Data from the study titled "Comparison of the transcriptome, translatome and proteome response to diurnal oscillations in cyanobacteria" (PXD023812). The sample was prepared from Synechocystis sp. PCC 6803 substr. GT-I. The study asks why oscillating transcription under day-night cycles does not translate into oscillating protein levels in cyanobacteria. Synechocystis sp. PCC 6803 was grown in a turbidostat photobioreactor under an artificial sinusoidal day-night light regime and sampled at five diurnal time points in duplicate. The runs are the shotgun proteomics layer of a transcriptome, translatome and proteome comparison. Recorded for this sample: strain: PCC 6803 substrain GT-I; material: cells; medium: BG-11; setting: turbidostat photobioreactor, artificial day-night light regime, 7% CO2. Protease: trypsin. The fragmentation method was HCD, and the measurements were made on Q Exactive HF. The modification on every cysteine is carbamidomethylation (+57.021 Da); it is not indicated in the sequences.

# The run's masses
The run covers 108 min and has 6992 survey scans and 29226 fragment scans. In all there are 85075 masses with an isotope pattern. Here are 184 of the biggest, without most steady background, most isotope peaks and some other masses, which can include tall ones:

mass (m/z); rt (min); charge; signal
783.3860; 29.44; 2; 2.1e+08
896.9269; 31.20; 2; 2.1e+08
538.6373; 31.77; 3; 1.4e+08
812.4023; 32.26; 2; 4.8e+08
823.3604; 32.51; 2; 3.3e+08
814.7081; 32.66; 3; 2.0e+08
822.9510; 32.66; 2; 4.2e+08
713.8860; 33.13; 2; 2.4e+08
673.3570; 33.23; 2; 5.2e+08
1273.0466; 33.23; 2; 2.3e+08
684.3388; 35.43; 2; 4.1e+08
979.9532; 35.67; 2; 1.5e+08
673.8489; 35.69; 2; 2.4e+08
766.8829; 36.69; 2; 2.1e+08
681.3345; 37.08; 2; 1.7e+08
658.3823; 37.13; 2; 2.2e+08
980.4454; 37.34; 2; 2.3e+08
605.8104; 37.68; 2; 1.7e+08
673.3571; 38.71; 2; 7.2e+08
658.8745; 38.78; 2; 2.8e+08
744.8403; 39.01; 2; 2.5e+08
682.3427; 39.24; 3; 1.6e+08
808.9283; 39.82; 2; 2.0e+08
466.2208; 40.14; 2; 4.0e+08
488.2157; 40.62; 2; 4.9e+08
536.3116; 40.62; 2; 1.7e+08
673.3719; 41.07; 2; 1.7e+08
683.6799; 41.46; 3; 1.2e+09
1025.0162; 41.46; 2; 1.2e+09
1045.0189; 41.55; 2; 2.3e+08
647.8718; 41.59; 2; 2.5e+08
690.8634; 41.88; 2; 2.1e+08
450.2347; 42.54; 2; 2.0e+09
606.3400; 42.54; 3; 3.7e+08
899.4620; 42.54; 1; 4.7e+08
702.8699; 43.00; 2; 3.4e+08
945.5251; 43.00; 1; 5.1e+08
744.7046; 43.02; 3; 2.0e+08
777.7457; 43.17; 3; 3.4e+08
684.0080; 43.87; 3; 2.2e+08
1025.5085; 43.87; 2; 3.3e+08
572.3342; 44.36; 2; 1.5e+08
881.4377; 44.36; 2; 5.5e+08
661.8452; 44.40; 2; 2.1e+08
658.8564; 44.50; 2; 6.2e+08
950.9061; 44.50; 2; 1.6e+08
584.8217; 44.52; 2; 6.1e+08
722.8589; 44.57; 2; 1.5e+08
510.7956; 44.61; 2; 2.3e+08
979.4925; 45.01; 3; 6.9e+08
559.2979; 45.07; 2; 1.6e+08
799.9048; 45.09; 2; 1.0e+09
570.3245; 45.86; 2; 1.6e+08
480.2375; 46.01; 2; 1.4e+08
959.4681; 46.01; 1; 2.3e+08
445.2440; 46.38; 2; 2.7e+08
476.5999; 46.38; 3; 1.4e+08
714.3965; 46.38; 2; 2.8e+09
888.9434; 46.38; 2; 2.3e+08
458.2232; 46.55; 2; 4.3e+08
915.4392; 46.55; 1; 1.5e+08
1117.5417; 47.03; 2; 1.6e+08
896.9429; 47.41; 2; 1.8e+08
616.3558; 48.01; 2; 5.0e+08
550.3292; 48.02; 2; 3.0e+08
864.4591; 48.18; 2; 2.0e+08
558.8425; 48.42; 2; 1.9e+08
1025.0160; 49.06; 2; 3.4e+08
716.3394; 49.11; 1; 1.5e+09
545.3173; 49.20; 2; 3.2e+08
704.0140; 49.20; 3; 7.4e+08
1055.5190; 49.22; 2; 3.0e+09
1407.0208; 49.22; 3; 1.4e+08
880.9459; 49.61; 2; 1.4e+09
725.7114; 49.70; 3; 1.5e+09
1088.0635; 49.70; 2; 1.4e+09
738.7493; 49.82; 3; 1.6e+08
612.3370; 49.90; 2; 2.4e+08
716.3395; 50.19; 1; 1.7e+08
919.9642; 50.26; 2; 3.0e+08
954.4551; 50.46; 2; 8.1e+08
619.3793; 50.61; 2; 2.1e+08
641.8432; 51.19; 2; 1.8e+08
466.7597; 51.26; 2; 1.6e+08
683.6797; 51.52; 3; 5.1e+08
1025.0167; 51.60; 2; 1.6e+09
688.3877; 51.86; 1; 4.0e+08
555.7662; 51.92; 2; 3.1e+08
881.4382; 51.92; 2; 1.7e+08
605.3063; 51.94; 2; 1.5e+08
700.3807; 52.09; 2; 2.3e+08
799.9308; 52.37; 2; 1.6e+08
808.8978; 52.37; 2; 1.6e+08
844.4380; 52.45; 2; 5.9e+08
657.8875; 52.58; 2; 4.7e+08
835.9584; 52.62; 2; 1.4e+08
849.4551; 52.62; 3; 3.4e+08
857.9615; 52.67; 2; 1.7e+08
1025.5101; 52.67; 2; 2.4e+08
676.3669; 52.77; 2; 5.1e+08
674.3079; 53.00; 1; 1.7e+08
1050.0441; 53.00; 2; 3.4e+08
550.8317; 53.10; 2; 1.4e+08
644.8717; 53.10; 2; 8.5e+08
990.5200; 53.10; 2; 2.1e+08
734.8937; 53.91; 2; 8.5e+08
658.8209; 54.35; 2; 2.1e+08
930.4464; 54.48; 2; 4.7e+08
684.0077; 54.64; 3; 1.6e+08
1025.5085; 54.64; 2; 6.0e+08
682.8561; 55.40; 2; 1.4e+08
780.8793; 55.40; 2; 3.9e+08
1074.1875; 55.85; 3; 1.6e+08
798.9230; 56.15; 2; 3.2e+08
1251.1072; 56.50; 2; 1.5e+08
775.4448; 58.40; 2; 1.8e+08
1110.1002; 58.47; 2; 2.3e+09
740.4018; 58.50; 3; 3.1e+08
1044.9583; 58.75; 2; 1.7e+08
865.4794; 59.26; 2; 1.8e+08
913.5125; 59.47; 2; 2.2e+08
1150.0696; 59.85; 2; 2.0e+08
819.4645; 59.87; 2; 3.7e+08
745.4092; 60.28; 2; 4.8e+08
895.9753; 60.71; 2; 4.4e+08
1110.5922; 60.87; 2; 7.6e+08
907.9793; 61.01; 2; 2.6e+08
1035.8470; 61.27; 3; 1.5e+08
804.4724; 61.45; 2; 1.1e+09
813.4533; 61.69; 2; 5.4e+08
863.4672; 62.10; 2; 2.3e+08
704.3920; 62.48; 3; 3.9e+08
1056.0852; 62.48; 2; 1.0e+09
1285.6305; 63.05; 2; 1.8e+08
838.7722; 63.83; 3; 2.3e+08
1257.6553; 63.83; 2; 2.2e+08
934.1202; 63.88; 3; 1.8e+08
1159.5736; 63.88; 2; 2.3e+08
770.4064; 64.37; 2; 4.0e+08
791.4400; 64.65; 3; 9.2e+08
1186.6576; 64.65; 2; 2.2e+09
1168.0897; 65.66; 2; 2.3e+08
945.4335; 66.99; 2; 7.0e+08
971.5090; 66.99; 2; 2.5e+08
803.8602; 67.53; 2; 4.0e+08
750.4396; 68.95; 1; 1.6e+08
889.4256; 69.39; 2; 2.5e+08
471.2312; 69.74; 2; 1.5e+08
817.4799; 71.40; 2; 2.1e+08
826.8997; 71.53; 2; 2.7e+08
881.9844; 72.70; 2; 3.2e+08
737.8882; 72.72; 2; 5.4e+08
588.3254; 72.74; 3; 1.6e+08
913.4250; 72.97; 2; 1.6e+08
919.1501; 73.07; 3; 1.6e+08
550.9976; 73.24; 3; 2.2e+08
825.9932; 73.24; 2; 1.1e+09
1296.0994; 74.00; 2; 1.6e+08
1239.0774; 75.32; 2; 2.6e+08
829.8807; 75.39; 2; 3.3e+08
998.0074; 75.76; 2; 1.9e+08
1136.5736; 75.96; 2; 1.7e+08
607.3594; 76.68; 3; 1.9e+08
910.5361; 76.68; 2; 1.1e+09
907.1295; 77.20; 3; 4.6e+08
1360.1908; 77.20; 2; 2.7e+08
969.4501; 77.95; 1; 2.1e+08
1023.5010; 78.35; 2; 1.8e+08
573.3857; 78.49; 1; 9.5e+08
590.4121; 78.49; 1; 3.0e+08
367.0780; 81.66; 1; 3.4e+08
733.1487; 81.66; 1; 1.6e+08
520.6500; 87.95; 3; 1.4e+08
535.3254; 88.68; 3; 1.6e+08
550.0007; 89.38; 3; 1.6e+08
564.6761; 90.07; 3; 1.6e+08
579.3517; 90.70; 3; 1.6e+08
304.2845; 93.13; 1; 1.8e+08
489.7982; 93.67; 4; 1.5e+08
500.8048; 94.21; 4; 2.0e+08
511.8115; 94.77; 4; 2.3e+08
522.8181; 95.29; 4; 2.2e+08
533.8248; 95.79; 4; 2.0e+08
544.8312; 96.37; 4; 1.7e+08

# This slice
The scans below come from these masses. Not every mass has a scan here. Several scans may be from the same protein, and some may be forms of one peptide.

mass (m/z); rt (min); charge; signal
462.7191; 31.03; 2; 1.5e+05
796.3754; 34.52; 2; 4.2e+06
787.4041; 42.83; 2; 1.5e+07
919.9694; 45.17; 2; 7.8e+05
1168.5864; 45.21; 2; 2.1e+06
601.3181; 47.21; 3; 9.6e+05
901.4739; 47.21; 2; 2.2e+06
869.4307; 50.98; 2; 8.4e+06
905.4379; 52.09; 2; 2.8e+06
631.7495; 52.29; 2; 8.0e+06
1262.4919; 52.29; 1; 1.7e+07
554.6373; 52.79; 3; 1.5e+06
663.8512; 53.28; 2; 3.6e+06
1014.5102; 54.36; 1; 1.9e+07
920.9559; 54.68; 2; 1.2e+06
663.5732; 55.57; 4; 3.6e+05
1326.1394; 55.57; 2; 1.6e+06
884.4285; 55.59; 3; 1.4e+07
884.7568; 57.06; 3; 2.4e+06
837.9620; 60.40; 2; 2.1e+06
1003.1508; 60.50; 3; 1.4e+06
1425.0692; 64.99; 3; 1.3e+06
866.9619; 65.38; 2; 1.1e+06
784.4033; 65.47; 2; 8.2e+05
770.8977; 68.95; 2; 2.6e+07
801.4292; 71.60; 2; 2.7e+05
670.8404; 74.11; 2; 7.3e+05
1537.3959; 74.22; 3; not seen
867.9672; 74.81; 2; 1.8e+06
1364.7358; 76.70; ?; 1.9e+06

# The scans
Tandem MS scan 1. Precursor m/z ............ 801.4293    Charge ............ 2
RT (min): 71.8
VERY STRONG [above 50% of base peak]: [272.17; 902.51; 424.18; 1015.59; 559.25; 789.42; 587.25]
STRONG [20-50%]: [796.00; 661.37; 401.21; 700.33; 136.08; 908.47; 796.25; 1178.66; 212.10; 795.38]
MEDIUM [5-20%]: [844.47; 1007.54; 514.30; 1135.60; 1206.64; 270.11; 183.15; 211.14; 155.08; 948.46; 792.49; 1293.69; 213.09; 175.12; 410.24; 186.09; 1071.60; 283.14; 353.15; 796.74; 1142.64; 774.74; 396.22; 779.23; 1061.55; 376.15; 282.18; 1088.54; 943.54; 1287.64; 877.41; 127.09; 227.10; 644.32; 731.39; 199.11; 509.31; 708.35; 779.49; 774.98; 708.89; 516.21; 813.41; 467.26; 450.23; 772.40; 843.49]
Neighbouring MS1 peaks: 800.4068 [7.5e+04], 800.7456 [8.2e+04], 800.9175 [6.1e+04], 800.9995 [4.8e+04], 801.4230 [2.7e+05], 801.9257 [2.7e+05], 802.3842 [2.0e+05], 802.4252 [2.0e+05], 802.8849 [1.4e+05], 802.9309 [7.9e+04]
Fragment matches:
175.12 y1
708.35 y6
795.38 y7
908.47 y8
1007.54 y9
1135.60 y10
1206.64 y11
708.89 y13++
186.09 b2
283.14 b3
396.22 b4
467.26 b5
731.39 y7-CH4SO
844.47 y8-CH4SO
943.54 y9-CH4SO
1071.60 y10-CH4SO
1142.64 y11-CH4SO
450.23 b5-NH3
Potential peptides:
#1 ANPLAQVLSAAM[+15.9949]MLR - low, 50%
#2 ANPLAQVLSAAMM[+15.9949]LR - low, 40%
The site of the modification is ambiguous.
From: 3-isopropylmalate dehydrogenase (leuB, P73960)

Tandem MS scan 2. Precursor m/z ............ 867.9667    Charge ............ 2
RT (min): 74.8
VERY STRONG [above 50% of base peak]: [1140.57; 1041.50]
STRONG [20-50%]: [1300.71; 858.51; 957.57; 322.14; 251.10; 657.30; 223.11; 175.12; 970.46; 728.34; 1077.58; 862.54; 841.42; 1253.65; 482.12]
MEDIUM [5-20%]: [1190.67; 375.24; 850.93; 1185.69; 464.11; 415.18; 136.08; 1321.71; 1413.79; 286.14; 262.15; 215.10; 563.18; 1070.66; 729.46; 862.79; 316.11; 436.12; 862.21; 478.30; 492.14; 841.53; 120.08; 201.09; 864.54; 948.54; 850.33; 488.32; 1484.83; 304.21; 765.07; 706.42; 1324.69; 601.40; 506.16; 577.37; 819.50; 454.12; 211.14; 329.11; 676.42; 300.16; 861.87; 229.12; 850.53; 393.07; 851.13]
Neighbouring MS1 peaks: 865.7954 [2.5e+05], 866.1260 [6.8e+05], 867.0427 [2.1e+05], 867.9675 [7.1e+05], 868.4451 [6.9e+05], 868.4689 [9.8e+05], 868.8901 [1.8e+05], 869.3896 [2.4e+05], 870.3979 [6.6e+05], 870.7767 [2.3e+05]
Fragment matches:
175.12 y1
262.15 y2
375.24 y3
488.32 y4
601.40 y5
729.46 y6
858.51 y7
957.57 y8
1070.66 y9
1185.69 y10
1300.71 y11
1413.79 y12
1484.83 y13
251.10 b2
322.14 b3
223.11 a2
300.16 internal ALD
136.08 Imm-Y
Potential peptides:
#1 SYALDDLVEQLILSR - high, 99%
From: Slr0377 protein (slr0377, Q55591)
Likely co-fragmented peptide: VDAEMLEELEVFLAK (2+), giving b2 215.10, b3 286.14, b4 415.18, y4 478.30, y6 706.42, y7 819.50, y8 948.54, y9 1077.58, y10 1190.67, y11 1321.71

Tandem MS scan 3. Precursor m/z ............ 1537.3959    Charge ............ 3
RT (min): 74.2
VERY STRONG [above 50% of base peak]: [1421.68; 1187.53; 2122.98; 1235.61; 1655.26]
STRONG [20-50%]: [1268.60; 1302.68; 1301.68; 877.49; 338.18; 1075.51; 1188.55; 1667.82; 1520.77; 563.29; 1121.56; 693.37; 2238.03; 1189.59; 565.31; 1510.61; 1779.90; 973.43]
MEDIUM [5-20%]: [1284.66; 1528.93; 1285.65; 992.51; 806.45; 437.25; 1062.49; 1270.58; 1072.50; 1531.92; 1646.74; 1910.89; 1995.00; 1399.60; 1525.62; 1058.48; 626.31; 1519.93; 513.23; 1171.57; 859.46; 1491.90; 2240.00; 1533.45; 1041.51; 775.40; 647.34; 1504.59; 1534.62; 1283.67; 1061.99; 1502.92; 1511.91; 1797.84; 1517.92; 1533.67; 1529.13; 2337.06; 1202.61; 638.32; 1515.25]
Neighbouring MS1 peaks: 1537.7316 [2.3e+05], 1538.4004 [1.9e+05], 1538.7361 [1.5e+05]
Fragment matches:
338.18 y2
437.25 y3
565.31 y4
693.37 y5
806.45 y6
877.49 y7
992.51 y8
1121.56 y9
1235.61 y10
1421.68 y11
1667.82 y13
1910.89 y15
2122.98 y17
1061.99 y17++
2337.06 y19
1655.26 y28++
647.34 b6
775.40 b7
1075.51 b10
1301.68 b12
1646.74 y28-NH3++
1058.48 b10-NH3
1171.57 b11-NH3
1283.67 b12-H2O
513.23 internal PSNN[+0.9840]V
626.31 internal PSNN[+0.9840]VL
1062.49 y17++ isotope
1302.68 b12 isotope
Potential peptides:
#1 IFSAEVQGNELIPSNN[+0.9840]VLTMDVDPDNEFVWNEDALQQVYR - low, 50%
#2 IFSAEVQGNELIPSN[+0.9840]NVLTMDVDPDNEFVWNEDALQQVYR - low, 40%
From: NAD(P)H-quinone oxidoreductase subunit M (ndhM, P74338)

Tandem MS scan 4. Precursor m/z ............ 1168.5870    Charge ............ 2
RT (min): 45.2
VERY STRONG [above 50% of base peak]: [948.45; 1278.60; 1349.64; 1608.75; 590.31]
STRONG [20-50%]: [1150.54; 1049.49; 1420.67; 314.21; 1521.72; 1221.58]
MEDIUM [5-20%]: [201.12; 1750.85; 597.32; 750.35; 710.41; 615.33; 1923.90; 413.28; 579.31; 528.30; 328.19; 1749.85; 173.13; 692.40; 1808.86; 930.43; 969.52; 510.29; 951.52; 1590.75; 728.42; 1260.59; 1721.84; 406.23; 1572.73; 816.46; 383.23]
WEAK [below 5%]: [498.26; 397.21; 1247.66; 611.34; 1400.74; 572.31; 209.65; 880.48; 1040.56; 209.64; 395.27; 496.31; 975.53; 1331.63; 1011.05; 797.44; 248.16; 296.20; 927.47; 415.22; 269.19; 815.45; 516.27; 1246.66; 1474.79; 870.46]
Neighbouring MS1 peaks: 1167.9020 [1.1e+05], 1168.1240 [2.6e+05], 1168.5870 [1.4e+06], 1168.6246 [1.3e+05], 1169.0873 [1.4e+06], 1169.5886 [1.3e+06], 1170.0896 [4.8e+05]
Fragment matches:
248.16 y2
406.23 y4
590.31 y6
750.35 y7
948.45 y9
1049.49 y10
1150.54 y11
1221.58 y12
1278.60 y13
1349.64 y14
1420.67 y15
1521.72 y16
1608.75 y17
1721.84 y18
1808.86 y19
1923.90 y20
201.12 b2
314.21 b3
413.28 b4
528.30 b5
615.33 b6
728.42 b7
815.45 b8
572.31 y6-H2O
930.43 y9-H2O
1260.59 y13-H2O
1331.63 y14-H2O
1590.75 y17-H2O
296.20 b3-H2O
395.27 b4-H2O
510.29 b5-H2O
597.32 b6-H2O
710.41 b7-H2O
797.44 b8-H2O
969.52 b10-H2O
1040.56 b11-H2O
173.13 a2
328.19 internal LVD
415.22 internal LVDS
Potential peptides:
#1 SILVDSISTAAGATTPTCPSGTTK - high, 99%
From: Slr1931 protein (slr1931, P74483)

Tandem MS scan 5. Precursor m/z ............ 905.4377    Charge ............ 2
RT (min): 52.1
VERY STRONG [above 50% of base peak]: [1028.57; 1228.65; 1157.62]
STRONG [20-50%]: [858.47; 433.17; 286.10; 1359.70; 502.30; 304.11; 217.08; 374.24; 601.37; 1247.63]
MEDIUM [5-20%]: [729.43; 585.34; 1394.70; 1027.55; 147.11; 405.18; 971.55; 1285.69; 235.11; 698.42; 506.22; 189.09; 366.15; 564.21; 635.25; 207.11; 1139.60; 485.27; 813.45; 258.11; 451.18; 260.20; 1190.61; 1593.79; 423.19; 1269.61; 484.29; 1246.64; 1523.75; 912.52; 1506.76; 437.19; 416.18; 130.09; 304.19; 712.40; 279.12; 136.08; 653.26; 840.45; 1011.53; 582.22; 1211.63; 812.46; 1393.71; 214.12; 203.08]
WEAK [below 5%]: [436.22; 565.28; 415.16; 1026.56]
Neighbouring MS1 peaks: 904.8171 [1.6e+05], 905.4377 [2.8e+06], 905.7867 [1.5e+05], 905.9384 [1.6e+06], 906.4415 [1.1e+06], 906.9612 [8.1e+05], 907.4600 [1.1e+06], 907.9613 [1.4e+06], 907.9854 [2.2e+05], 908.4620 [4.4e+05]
Fragment matches:
147.11 y1
260.20 y2
374.24 y3
502.30 y4
601.37 y5
729.43 y6
858.47 y7
971.55 y8
1028.57 y9
1157.62 y10
1228.65 y11
1359.70 y12
1506.76 y13
1593.79 y14
217.08 b2
304.11 b3
451.18 b4
582.22 b5
653.26 b6
130.09 y1-NH3
484.29 y4-H2O
485.27 y4-NH3
712.40 y6-NH3
840.45 y7-H2O
1139.60 y10-H2O
1211.63 y11-NH3
286.10 b3-H2O
433.17 b4-H2O
564.21 b5-H2O
635.25 b6-H2O
189.09 a2
423.19 a4
203.08 internal MA
207.11 internal SF-CO
235.11 internal SF
258.11 internal EQ
279.12 internal FM
366.15 internal SFM
437.19 internal SFMA
Potential peptides:
#1 SESFMAEGLEQVQNLK - high, 99%
From: Succinate dehydrogenase flavoprotein subunit (frdA, P73479)

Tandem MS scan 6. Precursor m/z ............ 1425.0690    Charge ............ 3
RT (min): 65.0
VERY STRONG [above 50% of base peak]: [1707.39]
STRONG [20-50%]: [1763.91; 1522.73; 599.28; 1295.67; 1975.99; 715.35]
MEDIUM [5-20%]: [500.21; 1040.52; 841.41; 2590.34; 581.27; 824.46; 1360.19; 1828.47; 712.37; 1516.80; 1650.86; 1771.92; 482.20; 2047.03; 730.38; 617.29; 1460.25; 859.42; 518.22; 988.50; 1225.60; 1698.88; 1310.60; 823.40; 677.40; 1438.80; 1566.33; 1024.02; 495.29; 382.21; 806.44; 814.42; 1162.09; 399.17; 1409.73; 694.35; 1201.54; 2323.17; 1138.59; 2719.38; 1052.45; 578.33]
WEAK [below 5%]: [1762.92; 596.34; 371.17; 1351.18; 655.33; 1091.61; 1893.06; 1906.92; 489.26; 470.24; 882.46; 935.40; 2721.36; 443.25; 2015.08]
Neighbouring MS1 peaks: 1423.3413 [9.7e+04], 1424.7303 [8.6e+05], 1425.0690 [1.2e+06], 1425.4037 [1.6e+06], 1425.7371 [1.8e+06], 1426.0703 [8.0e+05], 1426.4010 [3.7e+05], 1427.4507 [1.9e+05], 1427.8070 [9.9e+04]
Fragment matches:
489.26 y3
715.35 y5
814.42 y6
1040.52 y8
1225.60 y10
1522.73 y13
1763.91 y15
882.46 y15++
1975.99 y17
988.50 y17++
2047.03 y18
1024.02 y18++
2323.17 y20
1162.09 y20++
2590.34 y23
1295.67 y23++
2719.38 y24
1360.19 y24++
1409.73 y25++
1460.25 y26++
1516.80 y27++
1566.33 y28++
1707.39 y31++
1771.92 y32++
1828.47 y33++
518.22 b4
617.29 b5
730.38 b6
859.42 b7
1351.18 y24-H2O++
1698.88 y31-NH3++
399.17 b3-H2O
500.21 b4-H2O
599.28 b5-H2O
712.37 b6-H2O
841.41 b7-H2O
382.21 internal PGQV
443.25 internal TVLE
495.29 internal PGQVL
596.34 internal PGQVLT
Potential peptides:
#1 ETWTVLEPGQVLTVEPGIYIAPDIKPAEGQPEVPEQWR with an M+1 precursor - high, 99%
From: Xaa-Pro aminopeptidase (pepP, P74468)

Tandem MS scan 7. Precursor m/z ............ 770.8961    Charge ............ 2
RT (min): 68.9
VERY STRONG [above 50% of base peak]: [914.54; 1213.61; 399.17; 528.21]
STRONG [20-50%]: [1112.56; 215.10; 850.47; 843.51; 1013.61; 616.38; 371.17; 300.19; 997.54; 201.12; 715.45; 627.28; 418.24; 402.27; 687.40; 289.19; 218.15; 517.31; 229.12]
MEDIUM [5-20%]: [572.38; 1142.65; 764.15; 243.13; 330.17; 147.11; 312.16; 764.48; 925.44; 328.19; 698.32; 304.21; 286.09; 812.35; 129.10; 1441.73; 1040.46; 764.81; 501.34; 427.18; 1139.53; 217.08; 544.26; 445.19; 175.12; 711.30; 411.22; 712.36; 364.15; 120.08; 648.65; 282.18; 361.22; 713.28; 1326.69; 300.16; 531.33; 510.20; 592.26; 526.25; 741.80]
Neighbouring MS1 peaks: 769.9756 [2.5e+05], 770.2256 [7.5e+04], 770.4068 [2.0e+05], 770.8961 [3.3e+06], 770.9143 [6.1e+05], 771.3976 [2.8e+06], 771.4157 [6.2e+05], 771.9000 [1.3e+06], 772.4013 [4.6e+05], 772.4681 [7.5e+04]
Fragment matches:
147.11 y1
218.15 y2
289.19 y3
402.27 y4
501.34 y5
572.38 y6
687.40 y7
850.47 y8
997.54 y9
1112.56 y10
1213.61 y11
1326.69 y12
1441.73 y13
215.10 b2
328.19 b3
544.26 b5
1040.46 b9
1139.53 b10
129.10 y1-H2O
201.12 y2-NH3
712.36 y13-H2O++
411.22 b4-H2O
526.25 b5-H2O
300.19 a3
217.08 internal TD
229.12 internal N[+0.9840]L
312.16 internal N[+0.9840]LT-H2O
330.17 internal N[+0.9840]LT
364.15 internal TDF
445.19 internal N[+0.9840]LTD
120.08 Imm-F
Potential peptides:
#1 VN[+0.9840]LTDFYDAVLAAK - high, 98%
From: Sll0359 protein (sll0359, P74426)

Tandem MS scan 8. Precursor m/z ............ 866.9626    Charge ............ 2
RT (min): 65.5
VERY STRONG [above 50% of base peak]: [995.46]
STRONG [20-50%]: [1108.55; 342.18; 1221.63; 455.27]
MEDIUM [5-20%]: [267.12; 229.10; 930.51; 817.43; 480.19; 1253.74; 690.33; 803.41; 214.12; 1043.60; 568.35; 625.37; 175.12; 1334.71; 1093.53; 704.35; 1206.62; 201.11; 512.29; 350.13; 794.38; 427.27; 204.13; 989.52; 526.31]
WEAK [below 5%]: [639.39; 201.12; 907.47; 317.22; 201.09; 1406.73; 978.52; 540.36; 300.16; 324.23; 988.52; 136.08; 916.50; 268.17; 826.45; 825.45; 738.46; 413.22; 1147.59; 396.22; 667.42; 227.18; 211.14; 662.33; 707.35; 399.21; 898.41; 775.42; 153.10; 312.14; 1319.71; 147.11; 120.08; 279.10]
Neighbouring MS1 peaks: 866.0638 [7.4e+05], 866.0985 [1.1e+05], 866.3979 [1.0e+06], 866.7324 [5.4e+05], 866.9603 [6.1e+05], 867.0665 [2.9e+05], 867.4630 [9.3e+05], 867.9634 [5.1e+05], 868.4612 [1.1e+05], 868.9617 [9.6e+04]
Fragment matches:
175.12 y1
898.41 y7
995.46 y8
1108.55 y9
1221.63 y10
1334.71 y11
817.43 y14++
268.17 b3
399.21 b4
512.29 b5
625.37 b6
738.46 b7
153.10 b2-H2O
324.23 internal LLP
342.18 internal PML
413.22 internal APML
455.27 internal PMLL
568.35 internal PMLLL
136.08 Imm-Y
Potential peptides:
#1 VAPMLLLPSYLNMDR - high, 99%
From: Slr0818 protein (slr0818, P74054)
Likely co-fragmented peptide: EVASGLM[+15.9949]SSDDAAEASAYFDFVIGK (3+), giving y1 147.11, y2 204.13, b3 300.16, y3 317.22, y7 825.45, y8 988.52

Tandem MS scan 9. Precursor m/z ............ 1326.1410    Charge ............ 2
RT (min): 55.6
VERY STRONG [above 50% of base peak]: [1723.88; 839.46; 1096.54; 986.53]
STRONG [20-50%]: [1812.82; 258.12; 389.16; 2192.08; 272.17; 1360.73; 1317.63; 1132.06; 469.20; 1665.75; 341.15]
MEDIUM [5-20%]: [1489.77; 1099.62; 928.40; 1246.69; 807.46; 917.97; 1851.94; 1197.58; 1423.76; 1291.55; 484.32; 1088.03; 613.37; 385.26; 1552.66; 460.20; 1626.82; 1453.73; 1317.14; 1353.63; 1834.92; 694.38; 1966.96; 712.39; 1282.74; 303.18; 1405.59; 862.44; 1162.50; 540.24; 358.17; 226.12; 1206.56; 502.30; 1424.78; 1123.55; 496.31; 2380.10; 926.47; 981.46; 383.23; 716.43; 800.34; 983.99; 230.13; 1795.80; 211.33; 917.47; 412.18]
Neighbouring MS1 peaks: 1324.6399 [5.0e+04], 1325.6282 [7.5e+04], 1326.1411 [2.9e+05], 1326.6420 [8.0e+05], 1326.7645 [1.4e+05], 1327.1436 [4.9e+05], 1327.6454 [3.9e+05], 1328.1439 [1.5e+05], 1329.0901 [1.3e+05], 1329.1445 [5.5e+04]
Fragment matches:
272.17 y2
385.26 y3
484.32 y4
613.37 y5
839.46 y7
986.53 y8
1099.62 y9
1246.69 y10
1360.73 y11
1489.77 y12
1626.82 y13
1723.88 y14
862.44 y14++
1851.94 y15
926.47 y15++
1966.96 y16
983.99 y16++
2192.08 y18
1096.54 y18++
1132.06 y19++
1197.58 y20++
258.12 b2
389.16 b3
460.20 b4
800.34 b7
928.40 b8
1162.50 b10
1291.55 b11
1405.59 b12
1552.66 b13
1665.75 b14
1812.82 b15
2380.10 b20
1834.92 y15-NH3
917.47 y15-H2O++
917.97 y15-NH3++
1088.03 y18-NH3++
1123.55 y19-NH3++
1795.80 b15-NH3
230.13 a2
1317.14 parent-H2O++
1317.63 parent-NH3++
226.12 internal PQ
341.15 internal PQD
412.18 internal APQD
469.20 internal PQDQ
Potential peptides:
#1 AWMAPQDQPHENFIFPEEVLPR - high, 99%
From: Photosystem II D2 protein (psbD, P09192)

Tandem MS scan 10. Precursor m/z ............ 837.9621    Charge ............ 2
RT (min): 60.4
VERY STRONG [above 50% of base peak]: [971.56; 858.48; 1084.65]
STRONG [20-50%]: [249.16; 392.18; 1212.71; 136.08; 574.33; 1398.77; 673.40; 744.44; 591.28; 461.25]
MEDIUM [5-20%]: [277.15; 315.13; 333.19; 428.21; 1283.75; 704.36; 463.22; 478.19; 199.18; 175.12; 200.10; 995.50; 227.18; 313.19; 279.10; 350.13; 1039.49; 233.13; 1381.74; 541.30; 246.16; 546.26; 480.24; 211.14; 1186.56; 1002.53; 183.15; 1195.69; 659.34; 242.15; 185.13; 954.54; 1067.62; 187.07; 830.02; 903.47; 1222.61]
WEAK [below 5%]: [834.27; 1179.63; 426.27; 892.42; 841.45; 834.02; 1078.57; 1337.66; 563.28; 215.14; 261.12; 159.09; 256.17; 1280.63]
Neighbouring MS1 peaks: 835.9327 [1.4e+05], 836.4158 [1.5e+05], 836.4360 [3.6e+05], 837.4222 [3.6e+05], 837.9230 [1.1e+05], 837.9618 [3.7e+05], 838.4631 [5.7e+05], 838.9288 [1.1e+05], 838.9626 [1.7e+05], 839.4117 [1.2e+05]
Fragment matches:
175.12 y1
246.16 y2
333.19 y3
461.25 y4
574.33 y5
673.40 y6
744.44 y7
858.48 y8
971.56 y9
1084.65 y10
1212.71 y11
1283.75 y12
1398.77 y13
277.15 b2
392.18 b3
463.22 b4
591.28 b5
704.36 b6
1002.53 b9
841.45 y8-NH3
954.54 y9-NH3
1067.62 y10-NH3
1195.69 y11-NH3
1381.74 y13-NH3
249.16 a2
563.28 a5
187.07 internal DA
199.18 internal LL-CO
200.10 internal AQ
227.18 internal LL
242.15 internal QL
279.10 internal YD
313.19 internal AQL
315.13 internal DAQ
350.13 internal YDA
426.27 internal AQLL
428.21 internal DAQL
478.19 internal YDAQ
136.08 Imm-Y
Potential peptides:
#1 IYDAQLLNAVLQSAR - high, 99%
From: Sll0639 protein (sll0639, P72962)

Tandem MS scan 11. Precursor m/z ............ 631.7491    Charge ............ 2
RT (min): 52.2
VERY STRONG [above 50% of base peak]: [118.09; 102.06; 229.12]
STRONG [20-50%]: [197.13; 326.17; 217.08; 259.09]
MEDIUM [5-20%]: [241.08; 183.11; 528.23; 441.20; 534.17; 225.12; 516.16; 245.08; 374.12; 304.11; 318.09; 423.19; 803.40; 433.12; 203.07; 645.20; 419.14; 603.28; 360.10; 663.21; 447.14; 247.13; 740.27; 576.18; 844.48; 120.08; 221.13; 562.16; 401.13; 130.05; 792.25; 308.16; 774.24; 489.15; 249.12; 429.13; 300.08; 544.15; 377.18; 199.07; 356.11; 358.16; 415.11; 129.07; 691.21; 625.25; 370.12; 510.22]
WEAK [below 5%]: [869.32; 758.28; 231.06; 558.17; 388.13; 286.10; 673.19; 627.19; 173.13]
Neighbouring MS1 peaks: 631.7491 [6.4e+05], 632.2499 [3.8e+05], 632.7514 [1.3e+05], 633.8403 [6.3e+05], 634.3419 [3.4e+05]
Fragment matches:
118.09 y1
247.13 y2
225.12 b2
326.17 b3
441.20 b4
528.23 b5
758.28 b7
229.12 y2-H2O
358.16 y3-H2O
308.16 b3-H2O
423.19 b4-H2O
510.22 b5-H2O
625.25 b6-H2O
740.27 b7-H2O
869.32 b8-H2O
197.13 a2
199.07 internal TD-H2O
203.07 internal DS
217.08 internal TD
231.06 internal DD
241.08 internal EE-H2O
245.08 internal DE
259.09 internal EE
286.10 internal TDS-H2O
300.08 internal DSD-H2O
304.11 internal TDS
318.09 internal DSD
356.11 internal DEE-H2O
360.10 internal DDE
370.12 internal EEE-H2O
374.12 internal DEE
388.13 internal EEE
419.14 internal TDSD
433.12 internal DSDD
447.14 internal SDDE
489.15 internal DDEE
102.06 Imm-E
Potential peptides:
#1 [-17.0265]-QITDSDDEEEV - high, 99%
From: Sll0359 protein (sll0359, P74426)

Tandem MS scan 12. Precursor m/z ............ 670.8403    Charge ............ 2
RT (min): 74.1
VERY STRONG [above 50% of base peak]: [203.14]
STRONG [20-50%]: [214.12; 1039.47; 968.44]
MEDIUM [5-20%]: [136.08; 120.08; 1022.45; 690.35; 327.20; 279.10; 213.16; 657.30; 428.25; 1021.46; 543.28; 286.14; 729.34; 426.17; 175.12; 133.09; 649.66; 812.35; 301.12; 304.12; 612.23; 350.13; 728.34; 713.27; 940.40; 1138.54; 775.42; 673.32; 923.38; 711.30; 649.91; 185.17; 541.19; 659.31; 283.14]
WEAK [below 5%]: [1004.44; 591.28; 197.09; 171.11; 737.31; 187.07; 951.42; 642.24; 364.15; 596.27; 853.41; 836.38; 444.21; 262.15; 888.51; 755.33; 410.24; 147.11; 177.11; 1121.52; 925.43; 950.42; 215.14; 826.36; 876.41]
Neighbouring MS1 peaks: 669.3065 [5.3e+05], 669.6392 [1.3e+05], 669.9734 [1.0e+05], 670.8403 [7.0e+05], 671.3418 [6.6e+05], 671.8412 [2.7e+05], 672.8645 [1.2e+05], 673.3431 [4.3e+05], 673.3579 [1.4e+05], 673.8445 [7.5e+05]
Fragment matches:
203.14 y2
214.12 b2
327.20 b3
428.25 b4
543.28 b5
690.35 b6
853.41 b7
968.44 b8
1039.47 b9
1138.54 b10
197.09 b2-NH3
410.24 b4-H2O
673.32 b6-NH3
836.38 b7-NH3
950.42 b8-H2O
951.42 b8-NH3
1021.46 b9-H2O
1022.45 b9-NH3
1121.52 b10-NH3
171.11 internal AV
185.17 internal VL-CO
187.07 internal DA
213.16 internal VL
215.14 internal LT
279.10 internal YD
286.14 internal DAV
350.13 internal YDA
364.15 internal TDF
426.17 internal DFY
444.21 internal NLTD
541.19 internal DFYD
120.08 Imm-F
136.08 Imm-Y
Potential peptides:
#1 VNLTDFYDAVLA - high, 98%
From: Sll0359 protein (sll0359, P74426)

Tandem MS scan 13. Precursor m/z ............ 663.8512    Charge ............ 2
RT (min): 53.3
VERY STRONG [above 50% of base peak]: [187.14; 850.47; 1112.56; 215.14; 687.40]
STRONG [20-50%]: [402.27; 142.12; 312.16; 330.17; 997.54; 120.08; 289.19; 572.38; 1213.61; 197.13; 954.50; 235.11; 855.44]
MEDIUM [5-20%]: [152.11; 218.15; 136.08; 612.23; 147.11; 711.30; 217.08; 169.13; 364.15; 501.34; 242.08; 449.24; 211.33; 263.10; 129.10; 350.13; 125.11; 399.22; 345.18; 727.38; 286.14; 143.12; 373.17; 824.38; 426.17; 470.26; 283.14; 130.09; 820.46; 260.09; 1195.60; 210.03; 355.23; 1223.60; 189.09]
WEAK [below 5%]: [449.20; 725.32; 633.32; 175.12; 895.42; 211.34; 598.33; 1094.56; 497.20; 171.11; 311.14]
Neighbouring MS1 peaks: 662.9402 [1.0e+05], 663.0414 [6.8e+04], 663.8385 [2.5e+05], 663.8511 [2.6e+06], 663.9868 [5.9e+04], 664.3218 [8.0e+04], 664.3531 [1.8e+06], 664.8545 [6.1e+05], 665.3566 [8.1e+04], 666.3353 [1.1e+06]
Against scan 7, this peptide measures about 214.09 Da lighter. Shared peaks include scan 7's y4, y5, y6, y7, y8, y9, y10 and y11. Moved by the same mass: scan 7's b5 to 330.17 (b3 here).
Fragment matches:
147.11 y1
218.15 y2
289.19 y3
402.27 y4
501.34 y5
572.38 y6
687.40 y7
850.47 y8
997.54 y9
1112.56 y10
1213.61 y11
215.14 b2
330.17 b3
129.10 y1-H2O
130.09 y1-NH3
1094.56 y10-H2O
1195.60 y11-H2O
197.13 b2-H2O
312.16 b3-H2O
187.14 a2
143.12 internal AV-CO
171.11 internal AV
189.09 internal TD-CO
217.08 internal TD
235.11 internal DF-CO
263.10 internal DF
283.14 internal FY-CO
286.14 internal DAV
311.14 internal FY
350.13 internal YDA
355.23 internal AVLA
364.15 internal TDF
399.22 internal DAVL
426.17 internal DFY
449.20 internal YDAV
497.20 internal FYDA
120.08 Imm-F
136.08 Imm-Y
Potential peptides:
#1 LTDFYDAVLAAK - high, 99%
From: Sll0359 protein (sll0359, P74426)

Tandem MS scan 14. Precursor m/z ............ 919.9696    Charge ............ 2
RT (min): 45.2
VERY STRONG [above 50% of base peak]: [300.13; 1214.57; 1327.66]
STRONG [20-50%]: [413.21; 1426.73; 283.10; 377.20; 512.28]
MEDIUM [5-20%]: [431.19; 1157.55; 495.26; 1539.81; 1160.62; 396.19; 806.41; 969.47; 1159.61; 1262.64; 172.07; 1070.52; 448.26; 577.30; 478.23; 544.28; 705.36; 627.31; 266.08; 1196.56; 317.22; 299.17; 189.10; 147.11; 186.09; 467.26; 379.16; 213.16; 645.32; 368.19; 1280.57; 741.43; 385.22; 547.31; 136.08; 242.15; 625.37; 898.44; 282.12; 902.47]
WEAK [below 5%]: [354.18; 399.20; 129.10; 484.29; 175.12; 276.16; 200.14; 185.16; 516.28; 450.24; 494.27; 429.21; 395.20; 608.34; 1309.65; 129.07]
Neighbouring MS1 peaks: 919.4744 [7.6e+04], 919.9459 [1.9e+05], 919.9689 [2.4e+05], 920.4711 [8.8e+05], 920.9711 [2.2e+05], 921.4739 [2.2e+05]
Fragment matches:
147.11 y1
317.22 y3
448.26 y4
577.30 y5
705.36 y6
806.41 y7
969.47 y8
1070.52 y9
1157.55 y10
1214.57 y11
1327.66 y12
1426.73 y13
1539.81 y14
172.07 b2
300.13 b3
413.21 b4
512.28 b5
625.37 b6
1262.64 b12
129.10 y1-H2O
1196.56 y11-H2O
1309.65 y12-H2O
282.12 b3-H2O
283.10 b3-NH3
395.20 b4-H2O
396.19 b4-NH3
494.27 b5-H2O
495.26 b5-NH3
608.34 b6-NH3
385.22 a4
484.29 a5
185.16 internal IV-CO
186.09 internal GQ
213.16 internal IV
242.15 internal QI
299.17 internal GQI
431.19 internal EMGL
136.08 Imm-Y
Potential peptides:
#1 NGQIVIGSTYTQEMGLK - high, 99%
From: Sll0359 protein (sll0359, P74426)

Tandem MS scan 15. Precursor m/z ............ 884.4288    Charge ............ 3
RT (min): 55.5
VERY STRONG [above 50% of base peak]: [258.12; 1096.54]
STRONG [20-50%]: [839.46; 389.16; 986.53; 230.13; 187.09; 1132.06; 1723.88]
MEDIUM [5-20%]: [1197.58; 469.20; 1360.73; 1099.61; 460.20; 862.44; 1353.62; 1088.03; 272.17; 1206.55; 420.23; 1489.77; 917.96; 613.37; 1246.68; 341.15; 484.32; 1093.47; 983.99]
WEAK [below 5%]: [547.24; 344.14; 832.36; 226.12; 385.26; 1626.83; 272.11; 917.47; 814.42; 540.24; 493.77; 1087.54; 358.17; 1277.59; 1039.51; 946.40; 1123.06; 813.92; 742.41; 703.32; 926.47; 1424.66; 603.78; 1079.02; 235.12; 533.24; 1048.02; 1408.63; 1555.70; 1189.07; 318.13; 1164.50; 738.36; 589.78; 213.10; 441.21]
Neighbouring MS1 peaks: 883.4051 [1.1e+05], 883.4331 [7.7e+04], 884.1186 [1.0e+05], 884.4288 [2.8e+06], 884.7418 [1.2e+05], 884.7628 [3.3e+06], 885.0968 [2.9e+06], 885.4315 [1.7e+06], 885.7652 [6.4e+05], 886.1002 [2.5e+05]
The same neutral mass as scan 9, in a different charge state and at about the same time. The peaks in common include scan 9's y13, y14, y14++, y15++, y16++, y18++, y19++ and y20++.
Fragment matches:
272.17 y2
385.26 y3
484.32 y4
613.37 y5
742.41 y6
839.46 y7
420.23 y7++
986.53 y8
493.77 y8++
1099.61 y9
1246.68 y10
1360.73 y11
1489.77 y12
1626.83 y13
813.92 y13++
1723.88 y14
862.44 y14++
926.47 y15++
983.99 y16++
1048.02 y17++
1096.54 y18++
1132.06 y19++
1197.58 y20++
258.12 b2
389.16 b3
460.20 b4
917.47 y15-H2O++
917.96 y15-NH3++
1039.51 y17-NH3++
1087.54 y18-H2O++
1088.03 y18-NH3++
1123.06 y19-H2O++
1189.07 y20-NH3++
230.13 a2
226.12 internal PQ
235.12 internal PH
318.13 internal WM
341.15 internal PQD
469.20 internal PQDQ
703.32 internal PQDQPH
738.36 internal PHENFI
814.42 y13++ isotope
Potential peptides:
#1 AWMAPQDQPHENFIFPEEVLPR - high, 99%
From: Photosystem II D2 protein (psbD, P09192)

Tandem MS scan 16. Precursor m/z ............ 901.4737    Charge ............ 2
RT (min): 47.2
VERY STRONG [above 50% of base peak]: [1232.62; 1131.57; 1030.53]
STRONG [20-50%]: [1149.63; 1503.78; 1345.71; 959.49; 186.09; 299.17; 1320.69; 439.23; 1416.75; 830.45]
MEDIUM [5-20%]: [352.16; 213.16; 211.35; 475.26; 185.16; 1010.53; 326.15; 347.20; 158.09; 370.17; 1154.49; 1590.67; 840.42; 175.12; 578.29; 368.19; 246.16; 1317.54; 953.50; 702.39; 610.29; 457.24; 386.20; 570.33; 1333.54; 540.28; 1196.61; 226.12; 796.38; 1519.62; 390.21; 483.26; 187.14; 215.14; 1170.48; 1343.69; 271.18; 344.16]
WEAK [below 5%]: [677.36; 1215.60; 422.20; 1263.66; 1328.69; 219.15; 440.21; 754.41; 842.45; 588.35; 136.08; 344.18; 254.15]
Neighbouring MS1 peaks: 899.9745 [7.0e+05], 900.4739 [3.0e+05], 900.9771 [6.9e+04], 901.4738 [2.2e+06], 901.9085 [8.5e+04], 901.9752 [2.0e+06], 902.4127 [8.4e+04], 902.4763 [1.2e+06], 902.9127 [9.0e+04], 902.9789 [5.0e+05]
Fragment matches:
175.12 y1
246.16 y2
347.20 y3
475.26 y4
588.35 y5
702.39 y6
830.45 y7
959.49 y8
1030.53 y9
1131.57 y10
1232.62 y11
1345.71 y12
1416.75 y13
1503.78 y14
186.09 b2
299.17 b3
386.20 b4
457.24 b5
570.33 b6
1215.60 y11-NH3
1328.69 y12-NH3
368.19 b4-H2O
439.23 b5-H2O
440.21 b5-NH3
754.41 b8-H2O
158.09 a2
271.18 a3
187.14 internal LT-CO
215.14 internal LT
Potential peptides:
#1 NALSALTTAEQNIQTAR - high, 99%
From: Slr0818 protein (slr0818, P74054)

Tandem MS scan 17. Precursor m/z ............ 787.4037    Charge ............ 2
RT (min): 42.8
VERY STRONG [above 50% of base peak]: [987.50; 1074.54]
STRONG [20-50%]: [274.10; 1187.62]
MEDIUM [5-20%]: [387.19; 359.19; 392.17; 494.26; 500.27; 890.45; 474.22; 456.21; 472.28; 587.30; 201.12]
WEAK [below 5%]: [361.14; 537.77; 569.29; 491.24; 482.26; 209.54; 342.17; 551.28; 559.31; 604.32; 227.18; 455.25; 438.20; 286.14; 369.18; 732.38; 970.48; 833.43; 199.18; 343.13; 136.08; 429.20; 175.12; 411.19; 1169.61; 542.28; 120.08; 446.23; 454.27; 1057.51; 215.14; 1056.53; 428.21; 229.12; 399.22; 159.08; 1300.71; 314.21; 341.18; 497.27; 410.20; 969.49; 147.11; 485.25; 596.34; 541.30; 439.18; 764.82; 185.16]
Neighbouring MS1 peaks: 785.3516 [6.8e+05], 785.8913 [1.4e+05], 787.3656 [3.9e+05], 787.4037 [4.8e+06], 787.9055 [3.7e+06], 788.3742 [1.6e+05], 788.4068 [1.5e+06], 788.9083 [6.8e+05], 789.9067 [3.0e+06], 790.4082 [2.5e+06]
Fragment matches:
175.12 y1
392.17 y3
491.24 y4
604.32 y5
732.38 y6
833.43 y7
890.45 y8
987.50 y9
494.26 y9++
1074.54 y10
537.77 y10++
1187.62 y11
1300.71 y12
159.08 b2
274.10 b3
387.19 b4
500.27 b5
587.30 b6
970.48 b10
969.49 y9-H2O
485.25 y9-H2O++
1056.53 y10-H2O
1057.51 y10-NH3
1169.61 y11-H2O
369.18 b4-H2O
482.26 b5-H2O
569.29 b6-H2O
359.19 a4
472.28 a5
559.31 a6
199.18 internal IL-CO
201.12 internal LS
227.18 internal IL
229.12 internal DI
286.14 internal GDI
314.21 internal ILS
399.22 internal GDIL
497.27 internal PGTQL
596.34 internal PGTQLV
Potential peptides:
#1 TGDILSPGTQLVGCR - high, 99%
From: 3-isopropylmalate dehydrogenase (leuB, P73960)

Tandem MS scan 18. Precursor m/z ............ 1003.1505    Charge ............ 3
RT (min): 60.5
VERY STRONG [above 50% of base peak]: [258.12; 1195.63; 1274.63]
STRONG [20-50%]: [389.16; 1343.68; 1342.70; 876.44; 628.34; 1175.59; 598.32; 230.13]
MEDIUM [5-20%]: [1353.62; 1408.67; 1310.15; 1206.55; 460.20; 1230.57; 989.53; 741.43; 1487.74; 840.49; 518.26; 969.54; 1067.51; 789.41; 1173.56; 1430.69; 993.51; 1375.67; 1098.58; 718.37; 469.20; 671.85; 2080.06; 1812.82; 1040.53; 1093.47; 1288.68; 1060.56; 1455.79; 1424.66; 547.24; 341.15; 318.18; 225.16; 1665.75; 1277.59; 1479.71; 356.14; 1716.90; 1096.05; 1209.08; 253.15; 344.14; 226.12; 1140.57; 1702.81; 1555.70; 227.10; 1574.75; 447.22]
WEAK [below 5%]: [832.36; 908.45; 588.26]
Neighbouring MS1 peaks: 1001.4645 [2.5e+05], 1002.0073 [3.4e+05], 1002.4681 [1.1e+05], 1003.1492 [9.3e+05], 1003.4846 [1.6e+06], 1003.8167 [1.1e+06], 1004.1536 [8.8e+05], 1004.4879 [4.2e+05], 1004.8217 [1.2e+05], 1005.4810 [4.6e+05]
Against scan 9, the neutral mass is about 356.16 Da heavier. Shared peaks include that scan's b2, b3, b4, b14 and b15. Moved by the same mass: that scan's y2 to 628.34 (y6 here), y3 to 741.43 (y7 here), y4 to 840.49 (y8 here), y5 to 969.54 (y9 here), y7 to 1195.63 (y11 here).
Fragment matches:
628.34 y6
741.43 y7
840.49 y8
969.54 y9
1098.58 y10
1195.63 y11
598.32 y11++
1342.70 y12
671.85 y12++
1455.79 y13
1716.90 y15
2080.06 y18
1040.53 y18++
1274.63 y22++
1310.15 y23++
1375.67 y24++
258.12 b2
389.16 b3
460.20 b4
1665.75 b14
1812.82 b15
1096.05 y19-NH3++
1230.57 b21-NH3++
230.13 a2
226.12 internal PQ
227.10 internal PE
341.15 internal PQD
356.14 internal PEE
469.20 internal PQDQ
Potential peptides:
#1 AWMAPQDQPHENFIFPEEVLPRGN[+0.9840]AL - fairly high, 90%
From: Photosystem II D2 protein (psbD, P09192)

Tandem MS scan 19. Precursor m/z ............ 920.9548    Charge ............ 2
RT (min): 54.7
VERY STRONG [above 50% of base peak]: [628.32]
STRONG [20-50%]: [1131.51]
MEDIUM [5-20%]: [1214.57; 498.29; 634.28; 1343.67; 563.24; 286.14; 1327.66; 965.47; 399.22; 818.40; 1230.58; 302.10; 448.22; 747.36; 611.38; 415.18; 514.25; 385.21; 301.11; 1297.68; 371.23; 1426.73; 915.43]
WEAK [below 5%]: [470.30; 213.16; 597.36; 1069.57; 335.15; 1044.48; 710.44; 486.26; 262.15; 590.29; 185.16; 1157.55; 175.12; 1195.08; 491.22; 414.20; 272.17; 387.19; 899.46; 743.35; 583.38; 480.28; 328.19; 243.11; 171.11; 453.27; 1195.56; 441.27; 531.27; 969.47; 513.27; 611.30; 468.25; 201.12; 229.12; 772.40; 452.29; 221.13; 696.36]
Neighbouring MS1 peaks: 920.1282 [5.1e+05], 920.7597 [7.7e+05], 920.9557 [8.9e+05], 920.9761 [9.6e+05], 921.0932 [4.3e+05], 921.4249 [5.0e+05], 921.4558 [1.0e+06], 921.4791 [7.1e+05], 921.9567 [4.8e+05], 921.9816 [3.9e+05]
Relative to scan 14, this peptide measures about 1.97 Da heavier. Shared peaks include that scan's y8, y10, y11, y12 and y13. Moved by the same mass: scan 14's b3 to 302.10, b4 to 415.18, b5 to 514.25.
Fragment matches:
969.47 y8
1157.55 y10
1214.57 y11
1327.66 y12
1426.73 y13
302.10 b3
415.18 b4
514.25 b5
387.19 a4
486.26 a5
Potential peptides:
#1 N[+0.9840]GQ[+0.9840]IVIGSTYTQEMGLK - medium, 80%
From: Sll0359 protein (sll0359, P74426), if the peptide is right

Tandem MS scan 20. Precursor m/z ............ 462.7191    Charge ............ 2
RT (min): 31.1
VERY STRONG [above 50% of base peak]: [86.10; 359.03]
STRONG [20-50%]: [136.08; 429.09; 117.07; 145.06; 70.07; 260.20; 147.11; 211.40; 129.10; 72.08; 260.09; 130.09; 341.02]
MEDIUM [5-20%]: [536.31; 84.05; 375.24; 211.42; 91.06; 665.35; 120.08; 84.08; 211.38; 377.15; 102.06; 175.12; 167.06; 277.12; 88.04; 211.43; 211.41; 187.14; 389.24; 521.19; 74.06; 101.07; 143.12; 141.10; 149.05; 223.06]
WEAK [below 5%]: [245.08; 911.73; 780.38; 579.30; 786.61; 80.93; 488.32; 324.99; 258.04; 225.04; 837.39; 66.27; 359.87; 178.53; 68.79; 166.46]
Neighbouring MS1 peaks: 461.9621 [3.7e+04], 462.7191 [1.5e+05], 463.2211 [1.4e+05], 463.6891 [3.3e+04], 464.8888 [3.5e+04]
Fragment matches:
147.11 y1
260.20 y2
389.24 y3
536.31 y4
665.35 y5
780.38 y6
145.06 b2
260.09 b3
129.10 y1-H2O
130.09 y1-NH3
117.07 a2
521.19 internal DEFE
84.05 Imm-E-H2O
84.08 Imm-K-NH3
86.10 Imm-L/I
88.04 Imm-D
102.06 Imm-E
120.08 Imm-F
Potential peptides:
#1 SGDEFEIK - high, 99%
From: Sll0359 protein (sll0359, P74426)

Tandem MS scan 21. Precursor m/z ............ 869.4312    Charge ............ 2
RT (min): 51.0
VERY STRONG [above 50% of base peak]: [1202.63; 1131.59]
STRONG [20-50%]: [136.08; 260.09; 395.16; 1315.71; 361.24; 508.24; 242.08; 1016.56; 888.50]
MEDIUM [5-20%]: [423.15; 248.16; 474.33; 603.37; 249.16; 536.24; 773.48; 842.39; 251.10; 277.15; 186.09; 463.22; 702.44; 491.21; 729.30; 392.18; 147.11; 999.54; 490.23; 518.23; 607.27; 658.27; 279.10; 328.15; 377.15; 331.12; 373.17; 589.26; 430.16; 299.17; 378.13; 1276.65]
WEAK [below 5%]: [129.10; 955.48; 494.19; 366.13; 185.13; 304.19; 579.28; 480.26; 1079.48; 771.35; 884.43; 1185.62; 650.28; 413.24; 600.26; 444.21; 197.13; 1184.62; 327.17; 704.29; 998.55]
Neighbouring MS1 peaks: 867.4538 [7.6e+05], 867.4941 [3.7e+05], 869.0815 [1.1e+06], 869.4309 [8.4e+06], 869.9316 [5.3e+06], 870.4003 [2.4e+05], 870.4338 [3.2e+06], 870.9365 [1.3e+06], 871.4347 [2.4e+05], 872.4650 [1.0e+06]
Fragment matches:
147.11 y1
248.16 y2
361.24 y3
474.33 y4
603.37 y5
702.44 y6
773.48 y7
888.50 y8
1016.56 y9
1131.59 y10
1202.63 y11
1315.71 y12
260.09 b3
423.15 b4
536.24 b5
607.27 b6
129.10 y1-H2O
998.55 y9-H2O
999.54 y9-NH3
1184.62 y11-H2O
242.08 b3-H2O
518.23 b5-H2O
589.26 b6-H2O
704.29 b7-H2O
395.16 a4
508.24 a5
579.28 a6
185.13 internal LA
249.16 internal YL-CO
251.10 internal DY-CO
277.15 internal YL
279.10 internal DY
366.13 internal SDY
392.18 internal DYL
413.24 internal AVEI
430.16 internal ADQD
463.22 internal DYLA
136.08 Imm-Y
1185.62 y11-H2O isotope
Potential peptides:
#1 GSDYLADQDAVEILTK - high, 99%
From: Succinate dehydrogenase flavoprotein subunit (frdA, P73479)

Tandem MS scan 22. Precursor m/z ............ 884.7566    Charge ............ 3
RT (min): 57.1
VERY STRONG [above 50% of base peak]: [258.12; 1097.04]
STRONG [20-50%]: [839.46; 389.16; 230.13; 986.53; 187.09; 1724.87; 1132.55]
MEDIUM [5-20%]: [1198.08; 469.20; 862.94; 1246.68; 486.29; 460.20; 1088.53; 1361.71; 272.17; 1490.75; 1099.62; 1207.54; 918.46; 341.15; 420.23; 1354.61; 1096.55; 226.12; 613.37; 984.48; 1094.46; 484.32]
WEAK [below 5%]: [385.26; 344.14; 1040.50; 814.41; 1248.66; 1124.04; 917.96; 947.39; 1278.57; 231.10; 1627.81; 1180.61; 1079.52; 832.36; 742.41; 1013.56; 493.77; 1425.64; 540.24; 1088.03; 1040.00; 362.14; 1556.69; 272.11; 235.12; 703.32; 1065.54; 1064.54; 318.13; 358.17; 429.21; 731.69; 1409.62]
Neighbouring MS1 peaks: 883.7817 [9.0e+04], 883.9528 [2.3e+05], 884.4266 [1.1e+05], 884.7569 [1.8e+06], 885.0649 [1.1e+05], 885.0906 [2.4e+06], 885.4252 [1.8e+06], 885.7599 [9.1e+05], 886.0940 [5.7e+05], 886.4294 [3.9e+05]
Compared with scan 9, the neutral mass is about 0.98 Da heavier. Recurring here: scan 9's y2, y3, y4, y5, y7, y8, y9 and y10. Shifted by that mass, divided by the ion's charge: that scan's y11 to 1361.71, y12 to 1490.75, y13 to 1627.81, y14 to 1724.87, y14++ to 862.94.
Fragment matches:
272.17 y2
385.26 y3
484.32 y4
613.37 y5
742.41 y6
839.46 y7
420.23 y7++
986.53 y8
493.77 y8++
1099.62 y9
1246.68 y10
1361.71 y11
1490.75 y12
1627.81 y13
814.41 y13++
1724.87 y14
862.94 y14++
984.48 y16++
1097.04 y18++
1132.55 y19++
1198.08 y20++
258.12 b2
389.16 b3
460.20 b4
917.96 y15-H2O++
918.46 y15-NH3++
1040.00 y17-NH3++
1088.03 y18-H2O++
1088.53 y18-NH3++
1124.04 y19-NH3++
230.13 a2
226.12 internal PQ
235.12 internal PH
318.13 internal WM
341.15 internal PQD
469.20 internal PQDQ
703.32 internal PQDQPH
1040.50 y17-NH3++ isotope
Potential peptides:
#1 AWMAPQDQPHEN[+0.9840]FIFPEEVLPR - high, 99%
From: Photosystem II D2 protein (psbD, P09192)

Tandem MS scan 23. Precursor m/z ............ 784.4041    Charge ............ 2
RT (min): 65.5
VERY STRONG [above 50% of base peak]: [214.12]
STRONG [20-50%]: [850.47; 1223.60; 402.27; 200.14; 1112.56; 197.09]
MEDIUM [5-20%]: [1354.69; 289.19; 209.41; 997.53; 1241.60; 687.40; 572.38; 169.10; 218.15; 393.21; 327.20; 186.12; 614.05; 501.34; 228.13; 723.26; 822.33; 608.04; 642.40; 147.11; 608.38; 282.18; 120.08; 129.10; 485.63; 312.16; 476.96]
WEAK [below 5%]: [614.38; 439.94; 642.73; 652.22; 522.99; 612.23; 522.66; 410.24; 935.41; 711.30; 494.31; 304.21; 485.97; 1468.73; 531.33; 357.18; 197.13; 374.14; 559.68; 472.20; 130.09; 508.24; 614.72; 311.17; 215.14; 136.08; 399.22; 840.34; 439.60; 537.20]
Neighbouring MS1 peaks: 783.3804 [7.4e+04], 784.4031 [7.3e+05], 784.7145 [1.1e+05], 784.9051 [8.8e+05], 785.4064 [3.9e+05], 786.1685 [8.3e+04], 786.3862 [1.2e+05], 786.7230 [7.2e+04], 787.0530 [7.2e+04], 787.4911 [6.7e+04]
Compared with scan 7, the neutral mass is about 27.02 Da heavier. Recurring here: scan 7's y3, y4, y5, y6, y7, y8, y9 and y10. Moved by the same mass: scan 7's y13 to 1468.73.
Fragment matches:
147.11 y1
218.15 y2
289.19 y3
402.27 y4
501.34 y5
572.38 y6
687.40 y7
850.47 y8
997.53 y9
1112.56 y10
1241.60 y11
1354.69 y12
1468.73 y13
214.12 b2
327.20 b3
129.10 y1-H2O
130.09 y1-NH3
200.14 y2-H2O
1223.60 y11-H2O
197.09 b2-NH3
186.12 a2
228.13 internal NL
357.18 internal NLT[+27.9949]
399.22 internal DAVL
472.20 internal NLT[+27.9949]D
120.08 Imm-F
136.08 Imm-Y
Potential peptides:
#1 VNLT[+27.9949]DFYDAVLAAK - fairly high, 90%
From: Sll0359 protein (sll0359, P74426)

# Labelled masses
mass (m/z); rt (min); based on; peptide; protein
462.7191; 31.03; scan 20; SGDEFEIK; Sll0359 protein (P74426)
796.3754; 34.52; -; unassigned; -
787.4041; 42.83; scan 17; TGDILSPGTQLVGCR; leuB
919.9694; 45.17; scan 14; NGQIVIGSTYTQEMGLK; Sll0359 protein (P74426)
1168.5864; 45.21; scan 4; SILVDSISTAAGATTPTCPSGTTK; Slr1931 protein (P74483)
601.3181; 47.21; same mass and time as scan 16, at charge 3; NALSALTTAEQNIQTAR; Slr0818 protein (P74054)
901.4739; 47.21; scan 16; NALSALTTAEQNIQTAR; Slr0818 protein (P74054)
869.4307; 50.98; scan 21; GSDYLADQDAVEILTK; frdA
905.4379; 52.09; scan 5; SESFMAEGLEQVQNLK; frdA
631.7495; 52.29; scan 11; [-17.0265]-QITDSDDEEEV; Sll0359 protein (P74426)
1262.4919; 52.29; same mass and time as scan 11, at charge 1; [-17.0265]-QITDSDDEEEV; Sll0359 protein (P74426)
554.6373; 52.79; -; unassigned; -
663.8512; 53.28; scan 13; LTDFYDAVLAAK; Sll0359 protein (P74426)
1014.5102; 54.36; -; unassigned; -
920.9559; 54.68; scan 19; N[+0.9840]GQ[+0.9840]IVIGSTYTQEMGLK (uncertain); Sll0359 protein (P74426), if the peptide is right
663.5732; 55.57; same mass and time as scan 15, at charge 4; AWMAPQDQPHENFIFPEEVLPR; psbD
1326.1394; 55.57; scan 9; AWMAPQDQPHENFIFPEEVLPR; psbD
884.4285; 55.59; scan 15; AWMAPQDQPHENFIFPEEVLPR; psbD
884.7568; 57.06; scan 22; AWMAPQDQPHEN[+0.9840]FIFPEEVLPR; psbD
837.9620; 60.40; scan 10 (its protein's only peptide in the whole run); IYDAQLLNAVLQSAR; Sll0639 protein (P72962) (rests on one peptide)
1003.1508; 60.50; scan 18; AWMAPQDQPHENFIFPEEVLPRGN[+0.9840]AL; psbD
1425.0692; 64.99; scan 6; ETWTVLEPGQVLTVEPGIYIAPDIKPAEGQPEVPEQWR with an M+1 precursor; pepP
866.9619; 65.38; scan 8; VAPMLLLPSYLNMDR; Slr0818 protein (P74054)
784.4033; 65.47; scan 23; VNLT[+27.9949]DFYDAVLAAK; Sll0359 protein (P74426)
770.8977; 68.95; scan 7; VN[+0.9840]LTDFYDAVLAAK; Sll0359 protein (P74426)
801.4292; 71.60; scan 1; ANPLAQVLSAAM[+15.9949]MLR (site uncertain); leuB
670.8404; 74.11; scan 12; VNLTDFYDAVLA; Sll0359 protein (P74426)
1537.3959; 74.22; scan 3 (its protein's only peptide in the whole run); IFSAEVQGNELIPSNN[+0.9840]VLTMDVDPDNEFVWNEDALQQVYR (uncertain); ndhM (rests on one peptide)
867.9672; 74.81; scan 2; SYALDDLVEQLILSR; Slr0377 protein (Q55591)
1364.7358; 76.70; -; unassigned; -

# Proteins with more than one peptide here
- Scans 1 and 17: 2 peptides of 3-isopropylmalate dehydrogenase (leuB, P73960). These scans cover residues 295-309 and 335-349 of its 362 residues.
- Scans 5 and 21: 2 peptides of Succinate dehydrogenase flavoprotein subunit (frdA, P73479). These scans cover residues 74-89 and 466-481 of its 575 residues.
- Scans 7, 11, 12, 13, 14, 20 and 23: 6 peptides of Sll0359 protein (sll0359, P74426). These scans cover residues 72-85, 111-135 and 145-155 of its 155 residues. Scan 19 may belong here too.
- Scans 8 and 16: 2 peptides of Slr0818 protein (slr0818, P74054). These scans cover residues 122-136 and 225-241 of its 451 residues.
- Scans 9, 15, 18 and 22: 2 peptides of Photosystem II D2 protein (psbD, P09192). These scans cover residues 327-352 of its 352 residues.